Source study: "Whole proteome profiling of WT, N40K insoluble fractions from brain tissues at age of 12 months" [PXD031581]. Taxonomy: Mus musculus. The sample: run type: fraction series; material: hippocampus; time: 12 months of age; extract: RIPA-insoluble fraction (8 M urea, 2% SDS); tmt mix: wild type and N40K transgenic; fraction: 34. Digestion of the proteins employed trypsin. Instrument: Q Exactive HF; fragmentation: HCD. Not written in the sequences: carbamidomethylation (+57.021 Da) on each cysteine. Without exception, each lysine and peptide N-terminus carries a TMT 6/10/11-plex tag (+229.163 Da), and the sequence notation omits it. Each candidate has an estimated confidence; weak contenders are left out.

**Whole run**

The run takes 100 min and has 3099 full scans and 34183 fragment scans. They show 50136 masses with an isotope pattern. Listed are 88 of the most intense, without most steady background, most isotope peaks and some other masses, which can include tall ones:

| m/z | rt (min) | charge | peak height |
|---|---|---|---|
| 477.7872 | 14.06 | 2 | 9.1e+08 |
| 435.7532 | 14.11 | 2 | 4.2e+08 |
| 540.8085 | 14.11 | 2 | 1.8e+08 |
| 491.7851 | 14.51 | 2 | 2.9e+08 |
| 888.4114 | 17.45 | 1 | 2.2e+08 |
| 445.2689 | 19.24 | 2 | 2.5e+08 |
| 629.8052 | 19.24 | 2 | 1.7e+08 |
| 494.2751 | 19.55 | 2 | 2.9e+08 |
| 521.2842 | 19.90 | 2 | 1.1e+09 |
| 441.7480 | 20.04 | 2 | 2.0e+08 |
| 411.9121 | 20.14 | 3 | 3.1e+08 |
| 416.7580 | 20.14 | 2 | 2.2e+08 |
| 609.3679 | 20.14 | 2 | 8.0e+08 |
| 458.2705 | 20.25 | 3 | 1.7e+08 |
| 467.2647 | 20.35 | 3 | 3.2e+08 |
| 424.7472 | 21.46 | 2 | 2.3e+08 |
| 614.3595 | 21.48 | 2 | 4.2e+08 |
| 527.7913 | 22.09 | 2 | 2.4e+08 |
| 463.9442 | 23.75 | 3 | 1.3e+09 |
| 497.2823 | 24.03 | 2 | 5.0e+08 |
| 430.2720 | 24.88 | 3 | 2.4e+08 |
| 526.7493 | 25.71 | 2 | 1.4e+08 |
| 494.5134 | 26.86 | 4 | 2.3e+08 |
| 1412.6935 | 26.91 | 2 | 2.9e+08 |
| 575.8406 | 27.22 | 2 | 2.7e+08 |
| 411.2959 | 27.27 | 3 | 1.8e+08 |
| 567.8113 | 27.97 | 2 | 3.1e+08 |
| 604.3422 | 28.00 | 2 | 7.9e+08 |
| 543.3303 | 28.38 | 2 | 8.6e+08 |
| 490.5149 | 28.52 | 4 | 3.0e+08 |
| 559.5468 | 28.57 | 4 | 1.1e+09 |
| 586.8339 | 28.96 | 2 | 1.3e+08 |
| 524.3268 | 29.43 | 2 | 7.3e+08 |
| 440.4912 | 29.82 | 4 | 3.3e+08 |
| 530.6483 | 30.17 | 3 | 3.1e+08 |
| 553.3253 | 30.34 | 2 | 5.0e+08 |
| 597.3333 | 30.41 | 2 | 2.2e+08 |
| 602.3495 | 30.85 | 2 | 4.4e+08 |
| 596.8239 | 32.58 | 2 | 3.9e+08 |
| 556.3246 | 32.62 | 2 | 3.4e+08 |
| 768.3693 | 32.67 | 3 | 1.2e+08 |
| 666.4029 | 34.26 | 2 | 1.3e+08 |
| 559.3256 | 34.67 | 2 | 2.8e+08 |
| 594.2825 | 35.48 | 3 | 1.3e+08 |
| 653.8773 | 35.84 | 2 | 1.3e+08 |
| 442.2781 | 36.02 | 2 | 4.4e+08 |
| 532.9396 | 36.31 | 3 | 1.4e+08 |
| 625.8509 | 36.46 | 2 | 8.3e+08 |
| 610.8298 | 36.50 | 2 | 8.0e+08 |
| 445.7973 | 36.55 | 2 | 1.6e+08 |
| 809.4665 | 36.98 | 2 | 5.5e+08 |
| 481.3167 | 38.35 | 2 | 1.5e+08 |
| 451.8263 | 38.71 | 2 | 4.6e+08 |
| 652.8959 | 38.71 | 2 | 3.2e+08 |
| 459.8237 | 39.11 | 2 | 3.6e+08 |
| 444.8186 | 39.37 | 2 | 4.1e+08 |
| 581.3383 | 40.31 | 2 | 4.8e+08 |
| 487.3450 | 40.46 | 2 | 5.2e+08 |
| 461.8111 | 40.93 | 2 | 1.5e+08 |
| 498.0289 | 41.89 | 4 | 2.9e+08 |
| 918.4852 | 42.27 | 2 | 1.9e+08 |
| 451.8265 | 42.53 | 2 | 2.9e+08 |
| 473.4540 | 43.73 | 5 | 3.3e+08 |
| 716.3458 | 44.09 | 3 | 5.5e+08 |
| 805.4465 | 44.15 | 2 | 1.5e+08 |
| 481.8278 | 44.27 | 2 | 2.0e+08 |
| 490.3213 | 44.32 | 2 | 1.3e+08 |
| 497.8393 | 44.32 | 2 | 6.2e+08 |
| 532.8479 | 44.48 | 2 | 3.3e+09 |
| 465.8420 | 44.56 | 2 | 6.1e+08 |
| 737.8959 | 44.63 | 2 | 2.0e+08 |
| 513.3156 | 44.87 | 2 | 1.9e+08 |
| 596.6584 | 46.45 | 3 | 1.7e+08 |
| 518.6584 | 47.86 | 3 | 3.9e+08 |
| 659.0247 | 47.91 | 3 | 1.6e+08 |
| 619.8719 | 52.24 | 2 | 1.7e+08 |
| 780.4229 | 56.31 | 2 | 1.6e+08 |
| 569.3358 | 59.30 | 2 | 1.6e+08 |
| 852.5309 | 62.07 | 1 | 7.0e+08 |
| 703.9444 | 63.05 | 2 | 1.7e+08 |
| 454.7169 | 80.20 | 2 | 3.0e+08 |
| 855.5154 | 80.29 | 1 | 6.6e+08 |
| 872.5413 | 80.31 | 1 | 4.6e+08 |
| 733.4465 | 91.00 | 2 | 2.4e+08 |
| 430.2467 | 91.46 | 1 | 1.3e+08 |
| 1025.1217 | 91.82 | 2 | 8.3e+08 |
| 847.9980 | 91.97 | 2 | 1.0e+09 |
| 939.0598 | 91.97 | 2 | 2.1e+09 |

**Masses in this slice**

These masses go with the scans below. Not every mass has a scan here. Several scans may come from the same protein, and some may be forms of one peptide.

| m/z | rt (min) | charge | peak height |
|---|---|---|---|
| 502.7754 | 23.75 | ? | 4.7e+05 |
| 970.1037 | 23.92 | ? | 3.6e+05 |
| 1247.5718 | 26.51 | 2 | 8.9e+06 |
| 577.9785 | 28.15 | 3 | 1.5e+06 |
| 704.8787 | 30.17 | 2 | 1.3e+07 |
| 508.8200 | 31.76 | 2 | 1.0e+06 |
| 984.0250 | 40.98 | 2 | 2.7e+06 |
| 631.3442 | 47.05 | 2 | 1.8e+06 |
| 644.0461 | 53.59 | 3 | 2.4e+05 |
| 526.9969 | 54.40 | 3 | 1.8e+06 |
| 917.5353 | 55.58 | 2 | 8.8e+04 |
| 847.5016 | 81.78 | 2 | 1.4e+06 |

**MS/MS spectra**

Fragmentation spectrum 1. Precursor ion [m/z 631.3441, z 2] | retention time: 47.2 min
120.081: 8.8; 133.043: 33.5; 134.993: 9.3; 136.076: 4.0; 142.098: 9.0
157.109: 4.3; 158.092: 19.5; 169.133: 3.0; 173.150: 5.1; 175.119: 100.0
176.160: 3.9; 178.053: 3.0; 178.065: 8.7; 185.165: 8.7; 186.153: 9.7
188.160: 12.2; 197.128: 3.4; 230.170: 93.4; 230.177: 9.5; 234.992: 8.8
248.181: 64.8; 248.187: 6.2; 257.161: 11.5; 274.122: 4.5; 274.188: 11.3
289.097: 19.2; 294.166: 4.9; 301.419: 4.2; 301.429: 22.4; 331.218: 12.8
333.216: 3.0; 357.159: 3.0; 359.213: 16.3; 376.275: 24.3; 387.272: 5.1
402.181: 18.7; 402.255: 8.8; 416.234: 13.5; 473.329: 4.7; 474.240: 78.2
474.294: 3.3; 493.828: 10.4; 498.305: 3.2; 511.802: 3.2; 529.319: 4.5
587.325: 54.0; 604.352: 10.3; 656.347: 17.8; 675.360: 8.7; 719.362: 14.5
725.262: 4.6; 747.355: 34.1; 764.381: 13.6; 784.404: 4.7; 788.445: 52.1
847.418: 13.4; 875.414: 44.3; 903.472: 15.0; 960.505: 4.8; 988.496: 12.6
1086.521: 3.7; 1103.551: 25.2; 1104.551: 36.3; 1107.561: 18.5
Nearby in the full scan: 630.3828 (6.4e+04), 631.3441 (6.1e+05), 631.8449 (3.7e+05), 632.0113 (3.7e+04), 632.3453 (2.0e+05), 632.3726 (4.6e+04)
Annotation:
- 133.043: C(cam) immonium
- 157.109: y1-H2O
- 158.092: y1-NH3
- 175.119: y1
- 230.170: intact tag
- 257.161: y2-NH3
- 274.122: int LC
- 274.188: y2
- 289.097: int CQ
- 331.218: a1
- 359.213: b1
- 387.272: y3
- 402.181: int LCQ
- 474.240: b2
- 498.305: y4-NH3
- 587.325: b3
- 675.360: y5
- 719.362: a4
- 747.355: b4
- 788.445: y6
- 847.418: a5
- 875.414: b5
- 903.472: y7
- 960.505: a6
- 988.496: b6
What it could be:
  EDLCQLVR (99%)
Protein: Protein mono-ADP-ribosyltransferase PARP4 (Parp4, E9PYK3)

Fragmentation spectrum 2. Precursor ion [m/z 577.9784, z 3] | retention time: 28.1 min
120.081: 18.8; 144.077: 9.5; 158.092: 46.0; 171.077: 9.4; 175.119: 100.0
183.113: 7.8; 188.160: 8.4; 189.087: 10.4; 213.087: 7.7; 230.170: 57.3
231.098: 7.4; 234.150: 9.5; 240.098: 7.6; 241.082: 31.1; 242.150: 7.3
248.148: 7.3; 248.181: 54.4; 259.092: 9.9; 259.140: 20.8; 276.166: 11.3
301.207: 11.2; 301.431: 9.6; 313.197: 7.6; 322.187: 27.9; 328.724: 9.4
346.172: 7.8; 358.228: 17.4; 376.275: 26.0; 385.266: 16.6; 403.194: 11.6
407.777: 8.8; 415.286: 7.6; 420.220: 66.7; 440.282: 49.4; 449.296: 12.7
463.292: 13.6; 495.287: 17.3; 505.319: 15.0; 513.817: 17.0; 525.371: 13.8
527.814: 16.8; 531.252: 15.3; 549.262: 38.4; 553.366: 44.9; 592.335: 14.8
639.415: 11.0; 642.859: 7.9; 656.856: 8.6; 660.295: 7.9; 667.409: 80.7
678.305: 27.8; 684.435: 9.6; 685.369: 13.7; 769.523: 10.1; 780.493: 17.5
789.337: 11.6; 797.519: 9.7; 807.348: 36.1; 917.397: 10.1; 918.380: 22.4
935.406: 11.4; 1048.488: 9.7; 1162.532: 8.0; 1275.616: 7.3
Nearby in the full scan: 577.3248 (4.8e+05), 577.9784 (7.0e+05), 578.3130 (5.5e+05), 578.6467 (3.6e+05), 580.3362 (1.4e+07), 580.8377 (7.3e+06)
Annotation:
- 158.092: y1-NH3
- 171.077: int ST-H2O
- 175.119: y1
- 189.087: int ST
- 230.170: intact tag
- 231.098: int EE-CO
- 241.082: int EE-H2O
- 242.150: int LQ
- 259.092: int EE
- 259.140: y2-NH3
- 276.166: y2
- 301.207: b1
- 346.172: y3-NH3
- 403.194: y4-NH3
- 420.220: y4
- 440.282: b2-NH3
- 463.292: b6^2
- 527.814: b7^2
- 531.252: y5-H2O
- 549.262: y5
- 553.366: b3-NH3
- 592.335: b8^2
- 656.856: b9^2
- 660.295: y6-H2O
- 667.409: b4-NH3
- 678.305: y6
- 684.435: b4
- 685.369: b10^2
- 769.523: a5
- 780.493: b5-NH3
- 789.337: y7-H2O
- 797.519: b5
- 807.348: y7
- 917.397: y8-H2O
- 918.380: y8-NH3
- 935.406: y8
- 1048.488: y9
- 1162.532: y10
- 1275.616: y11
What it could be:
  ARLNLQEEEGSTR (99%)
Protein: 480-kDa ankyrinG (Ank3, W6PPR4)

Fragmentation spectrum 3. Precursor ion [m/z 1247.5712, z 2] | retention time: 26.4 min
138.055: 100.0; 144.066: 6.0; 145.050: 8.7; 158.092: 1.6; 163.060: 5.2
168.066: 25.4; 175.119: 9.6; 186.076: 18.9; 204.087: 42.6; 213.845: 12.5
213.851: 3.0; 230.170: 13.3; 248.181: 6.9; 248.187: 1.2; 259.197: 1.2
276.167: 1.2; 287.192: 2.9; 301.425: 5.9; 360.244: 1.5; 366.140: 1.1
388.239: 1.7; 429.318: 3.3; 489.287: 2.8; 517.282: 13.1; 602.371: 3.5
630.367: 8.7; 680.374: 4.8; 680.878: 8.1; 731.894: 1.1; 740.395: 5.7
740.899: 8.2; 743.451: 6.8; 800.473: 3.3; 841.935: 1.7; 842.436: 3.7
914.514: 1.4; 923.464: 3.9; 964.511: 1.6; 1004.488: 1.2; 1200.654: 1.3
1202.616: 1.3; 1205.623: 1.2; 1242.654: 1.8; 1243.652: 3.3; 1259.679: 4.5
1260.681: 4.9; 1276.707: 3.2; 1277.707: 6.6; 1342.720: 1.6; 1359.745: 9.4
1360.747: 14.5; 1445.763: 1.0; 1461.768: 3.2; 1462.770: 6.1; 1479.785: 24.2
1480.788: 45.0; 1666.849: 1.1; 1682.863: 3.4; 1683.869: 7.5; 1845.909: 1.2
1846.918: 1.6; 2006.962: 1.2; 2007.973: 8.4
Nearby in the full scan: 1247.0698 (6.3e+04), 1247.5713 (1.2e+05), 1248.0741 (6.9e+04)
Annotation:
- 138.055: oxonium HexNAc fragment
- 144.066: oxonium HexNAc fragment
- 158.092: y1-NH3
- 168.066: oxonium HexNAc-2H2O
- 175.119: y1
- 186.076: oxonium HexNAc-H2O
- 204.087: oxonium HexNAc
- 230.170: intact tag
- 259.197: a1
- 276.167: y2
- 287.192: b1
- 360.244: a2
- 366.140: oxonium HexHexNAc
- 388.239: b2
- 489.287: a3
- 517.282: b3
- 602.371: a4
- 630.367: b4
- 740.395: Y1^2
- 740.899: Y1^2+i
- 743.451: b5
- 800.473: b6
- 841.935: Y2^2
- 842.436: Y2^2+i
- 914.514: b7
- 1276.707: Y0
- 1277.707: Y0+i
- 1479.785: Y1
- 1480.788: Y1+i
- 1682.863: Y2
- 1683.869: Y2+i
- 2006.962: Y4
- 2007.973: Y4+i
What it could be:
  GTEILGN(HexNAc2Hex5)STR via the M+1 peak (90%)
Protein: Contactin-2 (Cntn2, Q61330)

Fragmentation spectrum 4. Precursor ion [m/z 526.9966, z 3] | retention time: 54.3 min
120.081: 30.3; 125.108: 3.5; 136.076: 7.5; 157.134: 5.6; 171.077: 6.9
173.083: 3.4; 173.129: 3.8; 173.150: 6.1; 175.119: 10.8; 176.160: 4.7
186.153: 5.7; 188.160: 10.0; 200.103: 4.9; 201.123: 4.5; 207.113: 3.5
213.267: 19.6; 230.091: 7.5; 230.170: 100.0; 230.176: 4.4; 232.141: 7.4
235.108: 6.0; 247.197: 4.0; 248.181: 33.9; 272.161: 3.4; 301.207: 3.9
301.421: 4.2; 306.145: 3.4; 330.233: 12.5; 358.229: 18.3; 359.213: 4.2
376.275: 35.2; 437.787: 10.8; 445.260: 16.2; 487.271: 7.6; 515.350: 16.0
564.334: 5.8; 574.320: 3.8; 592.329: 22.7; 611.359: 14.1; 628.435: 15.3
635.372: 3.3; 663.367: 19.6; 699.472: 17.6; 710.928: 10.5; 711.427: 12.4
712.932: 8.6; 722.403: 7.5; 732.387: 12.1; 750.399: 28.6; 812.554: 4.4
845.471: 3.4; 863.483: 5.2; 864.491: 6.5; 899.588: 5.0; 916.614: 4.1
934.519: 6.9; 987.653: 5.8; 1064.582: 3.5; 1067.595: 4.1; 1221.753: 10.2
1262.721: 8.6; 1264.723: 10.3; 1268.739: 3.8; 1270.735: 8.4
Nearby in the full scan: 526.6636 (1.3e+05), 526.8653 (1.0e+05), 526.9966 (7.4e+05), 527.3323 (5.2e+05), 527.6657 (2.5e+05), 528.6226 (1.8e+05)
Annotation:
- 120.081: F immonium
- 173.129: int SL-CO
- 201.123: int SL
- 207.113: int SF-CO
- 230.170: intact tag
- 235.108: int SF
- 272.161: int ASL
- 306.145: int SFA
- 330.233: a1
- 358.229: b1
- 376.275: y1
- 445.260: b2
- 515.350: y2-NH3
- 564.334: a3
- 574.320: b3-H2O
- 592.329: b3
- 628.435: y3-NH3
- 635.372: a4
- 663.367: b4
- 699.472: y4-NH3
- 722.403: a5
- 732.387: b5-H2O
- 750.399: b5
- 812.554: y5-NH3
- 845.471: b6-H2O
- 863.483: b6
- 899.588: y6-NH3
- 916.614: y6
- 934.519: b7
- 987.653: y7
- 1221.753: y9
What it could be:
  QSFASLALRK (99%)
Protein: 480-kDa ankyrinG (Ank3, W6PPR4)

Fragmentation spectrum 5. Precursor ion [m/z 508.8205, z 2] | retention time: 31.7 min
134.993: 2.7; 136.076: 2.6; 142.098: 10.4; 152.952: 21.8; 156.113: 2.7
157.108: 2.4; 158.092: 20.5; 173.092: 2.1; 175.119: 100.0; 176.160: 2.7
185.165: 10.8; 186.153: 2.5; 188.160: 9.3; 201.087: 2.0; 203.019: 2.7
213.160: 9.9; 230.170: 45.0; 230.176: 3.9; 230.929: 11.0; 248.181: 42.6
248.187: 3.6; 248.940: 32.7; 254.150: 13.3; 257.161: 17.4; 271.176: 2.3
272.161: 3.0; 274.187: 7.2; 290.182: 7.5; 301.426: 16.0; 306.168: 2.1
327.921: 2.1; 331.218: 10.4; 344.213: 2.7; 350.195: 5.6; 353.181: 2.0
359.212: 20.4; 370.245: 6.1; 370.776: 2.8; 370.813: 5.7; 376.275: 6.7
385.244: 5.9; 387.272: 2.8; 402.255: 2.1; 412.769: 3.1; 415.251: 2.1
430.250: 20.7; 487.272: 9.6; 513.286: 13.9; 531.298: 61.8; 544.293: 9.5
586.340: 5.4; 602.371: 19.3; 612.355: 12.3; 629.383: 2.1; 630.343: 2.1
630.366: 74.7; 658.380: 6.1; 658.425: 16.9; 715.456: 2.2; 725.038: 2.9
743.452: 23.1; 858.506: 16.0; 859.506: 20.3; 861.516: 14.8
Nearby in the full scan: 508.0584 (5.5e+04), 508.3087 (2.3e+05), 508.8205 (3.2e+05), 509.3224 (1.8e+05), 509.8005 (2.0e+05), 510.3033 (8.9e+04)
Annotation:
- 157.108: y1-H2O
- 158.092: y1-NH3
- 173.092: int AT
- 175.119: y1
- 185.165: int VL-CO
- 213.160: int VL
- 230.170: intact tag
- 254.150: int ATV-H2O
- 257.161: y2-NH3
- 272.161: int ATV
- 274.187: y2
- 331.218: a1
- 359.212: b1
- 370.245: y3-NH3
- 385.244: int ATVL
- 387.272: y3
- 402.255: a2
- 430.250: b2
- 513.286: b3-H2O
- 531.298: b3
- 602.371: a4
- 612.355: b4-H2O
- 630.366: b4
- 658.425: y6
- 715.456: a5
- 743.452: b5
What it could be:
  EATVLVR (99%)
Protein: Contactin-2 (Cntn2, Q61330)

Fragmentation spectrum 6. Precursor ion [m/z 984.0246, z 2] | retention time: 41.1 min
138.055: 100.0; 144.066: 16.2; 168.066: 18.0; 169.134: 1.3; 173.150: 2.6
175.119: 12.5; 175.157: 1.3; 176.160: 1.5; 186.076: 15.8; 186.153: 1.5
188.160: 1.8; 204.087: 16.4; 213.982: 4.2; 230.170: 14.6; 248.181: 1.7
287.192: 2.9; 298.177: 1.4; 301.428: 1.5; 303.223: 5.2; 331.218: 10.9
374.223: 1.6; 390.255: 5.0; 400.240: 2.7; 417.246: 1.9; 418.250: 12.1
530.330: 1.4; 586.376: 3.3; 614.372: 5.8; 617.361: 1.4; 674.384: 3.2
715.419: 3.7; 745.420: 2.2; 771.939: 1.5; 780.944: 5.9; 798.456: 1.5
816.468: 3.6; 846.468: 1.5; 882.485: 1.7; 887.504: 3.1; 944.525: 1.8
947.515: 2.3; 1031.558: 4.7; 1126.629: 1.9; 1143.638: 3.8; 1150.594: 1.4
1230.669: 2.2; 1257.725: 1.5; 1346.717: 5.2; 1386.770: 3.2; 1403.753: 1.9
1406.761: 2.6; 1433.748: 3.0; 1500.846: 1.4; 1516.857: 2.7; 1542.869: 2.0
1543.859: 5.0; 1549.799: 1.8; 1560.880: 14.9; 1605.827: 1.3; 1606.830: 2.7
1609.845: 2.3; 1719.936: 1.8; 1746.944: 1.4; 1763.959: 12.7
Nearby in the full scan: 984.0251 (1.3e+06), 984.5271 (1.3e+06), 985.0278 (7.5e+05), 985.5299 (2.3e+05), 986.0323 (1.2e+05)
Annotation:
- 138.055: oxonium HexNAc fragment
- 144.066: oxonium HexNAc fragment
- 168.066: oxonium HexNAc-2H2O
- 175.119: y1
- 186.076: oxonium HexNAc-H2O
- 204.087: oxonium HexNAc
- 230.170: intact tag
- 298.177: int PVT
- 303.223: a1
- 331.218: b1
- 390.255: a2
- 400.240: b2-H2O
- 417.246: y3
- 418.250: b2
- 530.330: y4
- 586.376: a4
- 614.372: b4
- 617.361: y5
- 674.384: y6
- 715.419: b5
- 745.420: y7
- 780.944: Y0^2
- 798.456: b6-H2O
- 816.468: b6
- 846.468: y8
- 882.485: Y1^2
- 887.504: b7
- 944.525: b8
- 947.515: y9
- 1031.558: b9
- 1126.629: b10-H2O
- 1143.638: y11
- 1230.669: y12
- 1257.725: b11
- 1386.770: b12
- 1560.880: Y0
- 1763.959: Y1
What it could be:
  TSPVTTAGSLLER with O-linked sugar of composition HexNAc2 (+406.159 Da); the site is not settled (90%)
Protein: 480-kDa ankyrinG (Ank3, W6PPR4)

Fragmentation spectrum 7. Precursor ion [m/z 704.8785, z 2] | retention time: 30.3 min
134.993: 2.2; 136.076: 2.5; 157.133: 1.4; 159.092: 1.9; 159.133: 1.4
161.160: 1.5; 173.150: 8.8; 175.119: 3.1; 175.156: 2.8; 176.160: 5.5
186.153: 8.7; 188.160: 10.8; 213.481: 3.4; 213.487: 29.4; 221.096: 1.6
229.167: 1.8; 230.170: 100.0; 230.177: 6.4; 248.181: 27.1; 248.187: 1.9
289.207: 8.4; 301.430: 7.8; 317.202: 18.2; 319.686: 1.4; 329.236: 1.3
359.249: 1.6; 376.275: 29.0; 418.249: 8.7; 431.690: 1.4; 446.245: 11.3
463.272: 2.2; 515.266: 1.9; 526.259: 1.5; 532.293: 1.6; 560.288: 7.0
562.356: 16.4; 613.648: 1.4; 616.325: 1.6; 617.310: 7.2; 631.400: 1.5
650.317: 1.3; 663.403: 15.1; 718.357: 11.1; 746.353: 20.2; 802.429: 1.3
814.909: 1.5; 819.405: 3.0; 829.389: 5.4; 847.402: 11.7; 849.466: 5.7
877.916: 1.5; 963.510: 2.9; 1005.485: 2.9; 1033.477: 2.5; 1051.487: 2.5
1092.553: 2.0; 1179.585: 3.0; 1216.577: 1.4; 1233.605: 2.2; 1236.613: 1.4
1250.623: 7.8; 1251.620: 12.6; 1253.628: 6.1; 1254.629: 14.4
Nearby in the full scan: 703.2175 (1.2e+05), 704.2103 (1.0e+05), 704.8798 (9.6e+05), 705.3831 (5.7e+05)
Annotation:
- 159.092: W immonium
- 230.170: intact tag
- 289.207: a1
- 317.202: b1
- 359.249: y1-NH3
- 376.275: y1
- 418.249: a2
- 446.245: b2
- 532.293: a3
- 560.288: b3
- 562.356: y2
- 617.310: b4
- 663.403: y3
- 718.357: a5
- 746.353: b5
- 819.405: a6
- 829.389: b6-H2O
- 847.402: b6
- 849.466: y5
- 963.510: y6
- 1005.485: a7
- 1033.477: b7
- 1092.553: y7
What it could be:
  SENGETWK (99%)
Protein: 480-kDa ankyrinG (Ank3, W6PPR4)

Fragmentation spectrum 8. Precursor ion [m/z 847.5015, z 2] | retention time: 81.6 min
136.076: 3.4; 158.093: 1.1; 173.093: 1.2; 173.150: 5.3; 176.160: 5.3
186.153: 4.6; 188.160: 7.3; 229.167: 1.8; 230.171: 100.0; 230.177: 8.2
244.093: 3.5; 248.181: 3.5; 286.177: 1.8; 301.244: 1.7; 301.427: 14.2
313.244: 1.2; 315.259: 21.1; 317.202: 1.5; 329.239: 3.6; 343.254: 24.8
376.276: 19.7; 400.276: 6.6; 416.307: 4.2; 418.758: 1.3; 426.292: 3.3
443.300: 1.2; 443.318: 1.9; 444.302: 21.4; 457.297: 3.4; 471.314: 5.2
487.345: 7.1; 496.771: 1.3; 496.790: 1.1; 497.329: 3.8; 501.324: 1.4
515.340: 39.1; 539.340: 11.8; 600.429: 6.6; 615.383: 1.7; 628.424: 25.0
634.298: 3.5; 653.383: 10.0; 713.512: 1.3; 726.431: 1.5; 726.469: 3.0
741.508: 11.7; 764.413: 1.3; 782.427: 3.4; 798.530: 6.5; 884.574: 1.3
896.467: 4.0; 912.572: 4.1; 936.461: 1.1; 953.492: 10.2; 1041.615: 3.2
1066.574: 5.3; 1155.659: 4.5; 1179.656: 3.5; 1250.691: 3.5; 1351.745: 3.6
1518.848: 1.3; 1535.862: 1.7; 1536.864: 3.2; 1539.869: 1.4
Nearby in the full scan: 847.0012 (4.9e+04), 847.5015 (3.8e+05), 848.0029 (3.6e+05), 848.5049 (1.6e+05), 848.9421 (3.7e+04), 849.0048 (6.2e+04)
Annotation:
- 136.076: Y immonium
- 173.093: int TA
- 230.171: intact tag
- 244.093: int NE
- 286.177: int TAL
- 315.259: a1
- 343.254: b1
- 376.276: y1
- 416.307: a2
- 426.292: b2-H2O
- 444.302: b2
- 487.345: a3
- 497.329: b3-H2O
- 515.340: b3
- 539.340: y2
- 600.429: a4
- 628.424: b4
- 653.383: y3
- 713.512: a5
- 741.508: b5
- 764.413: y4-H2O
- 782.427: y4
- 798.530: b6
- 884.574: a7
- 896.467: y5
- 912.572: b7
- 936.461: y6-NH3
- 953.492: y6
- 1041.615: b8
- 1066.574: y7
- 1155.659: b9
- 1179.656: y8
- 1250.691: y9
- 1351.745: y10
What it could be:
  LTALLGNENYK (99%)
Protein: Kinesin-associated protein 3 (Kifap3, P70188)

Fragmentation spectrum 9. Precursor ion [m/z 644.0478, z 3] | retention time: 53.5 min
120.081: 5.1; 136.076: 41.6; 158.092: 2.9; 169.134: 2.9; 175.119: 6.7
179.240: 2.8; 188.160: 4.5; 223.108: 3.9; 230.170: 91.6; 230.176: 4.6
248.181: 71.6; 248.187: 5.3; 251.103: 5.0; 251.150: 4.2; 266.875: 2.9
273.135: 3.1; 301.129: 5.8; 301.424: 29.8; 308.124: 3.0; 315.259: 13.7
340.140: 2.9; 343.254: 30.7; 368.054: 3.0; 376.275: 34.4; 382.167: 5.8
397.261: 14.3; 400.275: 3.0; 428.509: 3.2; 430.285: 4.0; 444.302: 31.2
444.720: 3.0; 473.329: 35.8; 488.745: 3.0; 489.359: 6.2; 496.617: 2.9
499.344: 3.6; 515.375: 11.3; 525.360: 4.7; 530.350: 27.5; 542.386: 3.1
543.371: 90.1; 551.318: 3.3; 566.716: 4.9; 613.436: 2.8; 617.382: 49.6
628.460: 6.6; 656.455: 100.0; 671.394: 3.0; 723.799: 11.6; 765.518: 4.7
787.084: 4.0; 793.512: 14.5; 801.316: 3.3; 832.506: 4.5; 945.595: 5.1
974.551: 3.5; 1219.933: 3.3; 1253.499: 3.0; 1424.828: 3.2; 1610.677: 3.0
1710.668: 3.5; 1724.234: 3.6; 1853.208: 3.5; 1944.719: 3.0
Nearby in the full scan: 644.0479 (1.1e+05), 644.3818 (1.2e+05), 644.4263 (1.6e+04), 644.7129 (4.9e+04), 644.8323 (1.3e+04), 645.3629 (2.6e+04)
Annotation:
- 136.076: Y immonium
- 223.108: int YS-CO
- 230.170: intact tag
- 251.103: int YS
- 251.150: int LH
- 273.135: int HY-CO
- 301.129: int HY
- 308.124: int YSG
- 315.259: a1
- 343.254: b1
- 376.275: y1
- 397.261: b5^2
- 444.302: b2
- 473.329: y2
- 515.375: a3
- 525.360: b3-H2O
- 530.350: y3
- 543.371: b3
- 617.382: y4
- 628.460: a4
- 656.455: b4
- 765.518: a5
- 793.512: b5
- 974.551: y8
What it could be:
  LTVLHYSGNVSGPK (99%)
Protein: 480-kDa ankyrinG (Ank3, W6PPR4)

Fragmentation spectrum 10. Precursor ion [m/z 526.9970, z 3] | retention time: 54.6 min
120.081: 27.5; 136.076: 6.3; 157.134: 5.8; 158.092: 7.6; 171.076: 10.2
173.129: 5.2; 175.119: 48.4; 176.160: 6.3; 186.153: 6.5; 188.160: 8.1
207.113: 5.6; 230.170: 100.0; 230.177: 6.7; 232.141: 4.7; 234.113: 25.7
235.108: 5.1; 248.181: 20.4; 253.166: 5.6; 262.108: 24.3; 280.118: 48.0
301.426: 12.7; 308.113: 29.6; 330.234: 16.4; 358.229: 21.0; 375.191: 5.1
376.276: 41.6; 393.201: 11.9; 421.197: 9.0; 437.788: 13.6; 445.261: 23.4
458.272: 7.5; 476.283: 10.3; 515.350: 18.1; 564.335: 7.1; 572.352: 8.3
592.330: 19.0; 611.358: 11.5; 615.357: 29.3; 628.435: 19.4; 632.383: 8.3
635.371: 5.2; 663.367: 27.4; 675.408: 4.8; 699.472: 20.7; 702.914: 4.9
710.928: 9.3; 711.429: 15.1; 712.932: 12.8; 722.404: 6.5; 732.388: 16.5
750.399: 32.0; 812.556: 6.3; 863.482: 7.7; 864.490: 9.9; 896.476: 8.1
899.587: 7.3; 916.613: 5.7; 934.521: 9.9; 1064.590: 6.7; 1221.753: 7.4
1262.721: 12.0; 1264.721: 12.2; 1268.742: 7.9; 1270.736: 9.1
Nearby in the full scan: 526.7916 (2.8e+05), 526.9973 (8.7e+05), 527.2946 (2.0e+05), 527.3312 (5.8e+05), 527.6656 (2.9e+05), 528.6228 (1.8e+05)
The same precursor as scan 4 and at about the same time. The peaks in common include scan 4's b3, b4, b5, b6, b7, y1, y6 and y9.
Annotation:
- 120.081: F immonium
- 230.170: intact tag
- 330.234: a1
- 358.229: b1
- 376.276: y1
- 445.261: b2
- 515.350: y2-NH3
- 564.335: a3
- 592.330: b3
- 628.435: y3-NH3
- 635.371: a4
- 663.367: b4
- 699.472: y4-NH3
- 722.404: a5
- 732.388: b5-H2O
- 750.399: b5
- 812.556: y5-NH3
- 863.482: b6
- 899.587: y6-NH3
- 916.613: y6
- 934.521: b7
- 1221.753: y9
What it could be:
  QSFASLALRK (99%)
Protein: 480-kDa ankyrinG (Ank3, W6PPR4)

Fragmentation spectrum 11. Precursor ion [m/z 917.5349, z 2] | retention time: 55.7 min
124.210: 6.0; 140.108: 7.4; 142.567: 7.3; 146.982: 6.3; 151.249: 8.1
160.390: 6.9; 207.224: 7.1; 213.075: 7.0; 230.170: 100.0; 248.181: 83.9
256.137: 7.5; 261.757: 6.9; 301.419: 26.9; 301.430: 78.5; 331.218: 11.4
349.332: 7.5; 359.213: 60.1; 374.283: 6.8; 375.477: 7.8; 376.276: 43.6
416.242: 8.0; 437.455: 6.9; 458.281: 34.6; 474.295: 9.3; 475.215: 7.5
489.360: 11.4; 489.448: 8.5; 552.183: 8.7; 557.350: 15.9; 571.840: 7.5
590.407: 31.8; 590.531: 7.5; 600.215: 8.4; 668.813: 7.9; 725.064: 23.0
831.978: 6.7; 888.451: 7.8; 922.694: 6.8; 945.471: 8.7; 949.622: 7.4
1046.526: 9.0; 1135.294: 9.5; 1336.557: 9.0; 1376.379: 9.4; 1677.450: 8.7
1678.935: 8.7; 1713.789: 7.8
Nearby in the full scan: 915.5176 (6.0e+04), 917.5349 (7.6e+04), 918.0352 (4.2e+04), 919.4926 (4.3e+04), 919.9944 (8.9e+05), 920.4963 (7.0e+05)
Annotation:
- 230.170: intact tag
- 331.218: a1
- 359.213: b1
- 376.276: y1
- 458.281: b2
- 489.360: y2
- 557.350: b3
- 590.407: y3
- 888.451: b6
- 945.471: b7
- 1046.526: b8
What it could be:
  EVVSEDGTVVTIK (99%)
Protein: Kelch domain-containing protein 4 (Klhdc4, Q921I2)

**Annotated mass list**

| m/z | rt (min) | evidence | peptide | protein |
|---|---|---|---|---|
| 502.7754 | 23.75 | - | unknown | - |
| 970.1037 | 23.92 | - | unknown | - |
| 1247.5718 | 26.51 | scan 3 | GTEILGN(HexNAc2Hex5)STR via the M+1 peak | Cntn2 |
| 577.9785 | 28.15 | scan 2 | ARLNLQEEEGSTR | Ank3 |
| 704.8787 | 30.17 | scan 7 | SENGETWK | Ank3 |
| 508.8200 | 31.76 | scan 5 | EATVLVR | Cntn2 |
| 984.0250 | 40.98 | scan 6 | TSPVTTAGSLLER, carrying O-linked sugar of composition HexNAc2 (+406.159 Da) at an undetermined site | Ank3 |
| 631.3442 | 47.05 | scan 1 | EDLCQLVR | Parp4 |
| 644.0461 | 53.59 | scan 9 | LTVLHYSGNVSGPK | Ank3 |
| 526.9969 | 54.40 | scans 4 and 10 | QSFASLALRK | Ank3 |
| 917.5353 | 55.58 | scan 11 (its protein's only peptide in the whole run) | EVVSEDGTVVTIK | Klhdc4 (rests on one peptide) |
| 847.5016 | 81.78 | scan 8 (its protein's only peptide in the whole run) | LTALLGNENYK | Kifap3 (rests on one peptide) |

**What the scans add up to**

- Scans 2, 4, 6, 7, 9 and 10: 5 peptides of 480-kDa ankyrinG (Ank3, W6PPR4). These scans cover residues 1082-1089, 1457-1466, 1623-1635, 2529-2542 and 4295-4307 of its 4332 residues.
- Scans 3 and 5: 2 peptides of Contactin-2 (Cntn2, Q61330). These scans cover residues 457-466 and 601-607 of its 1040 residues.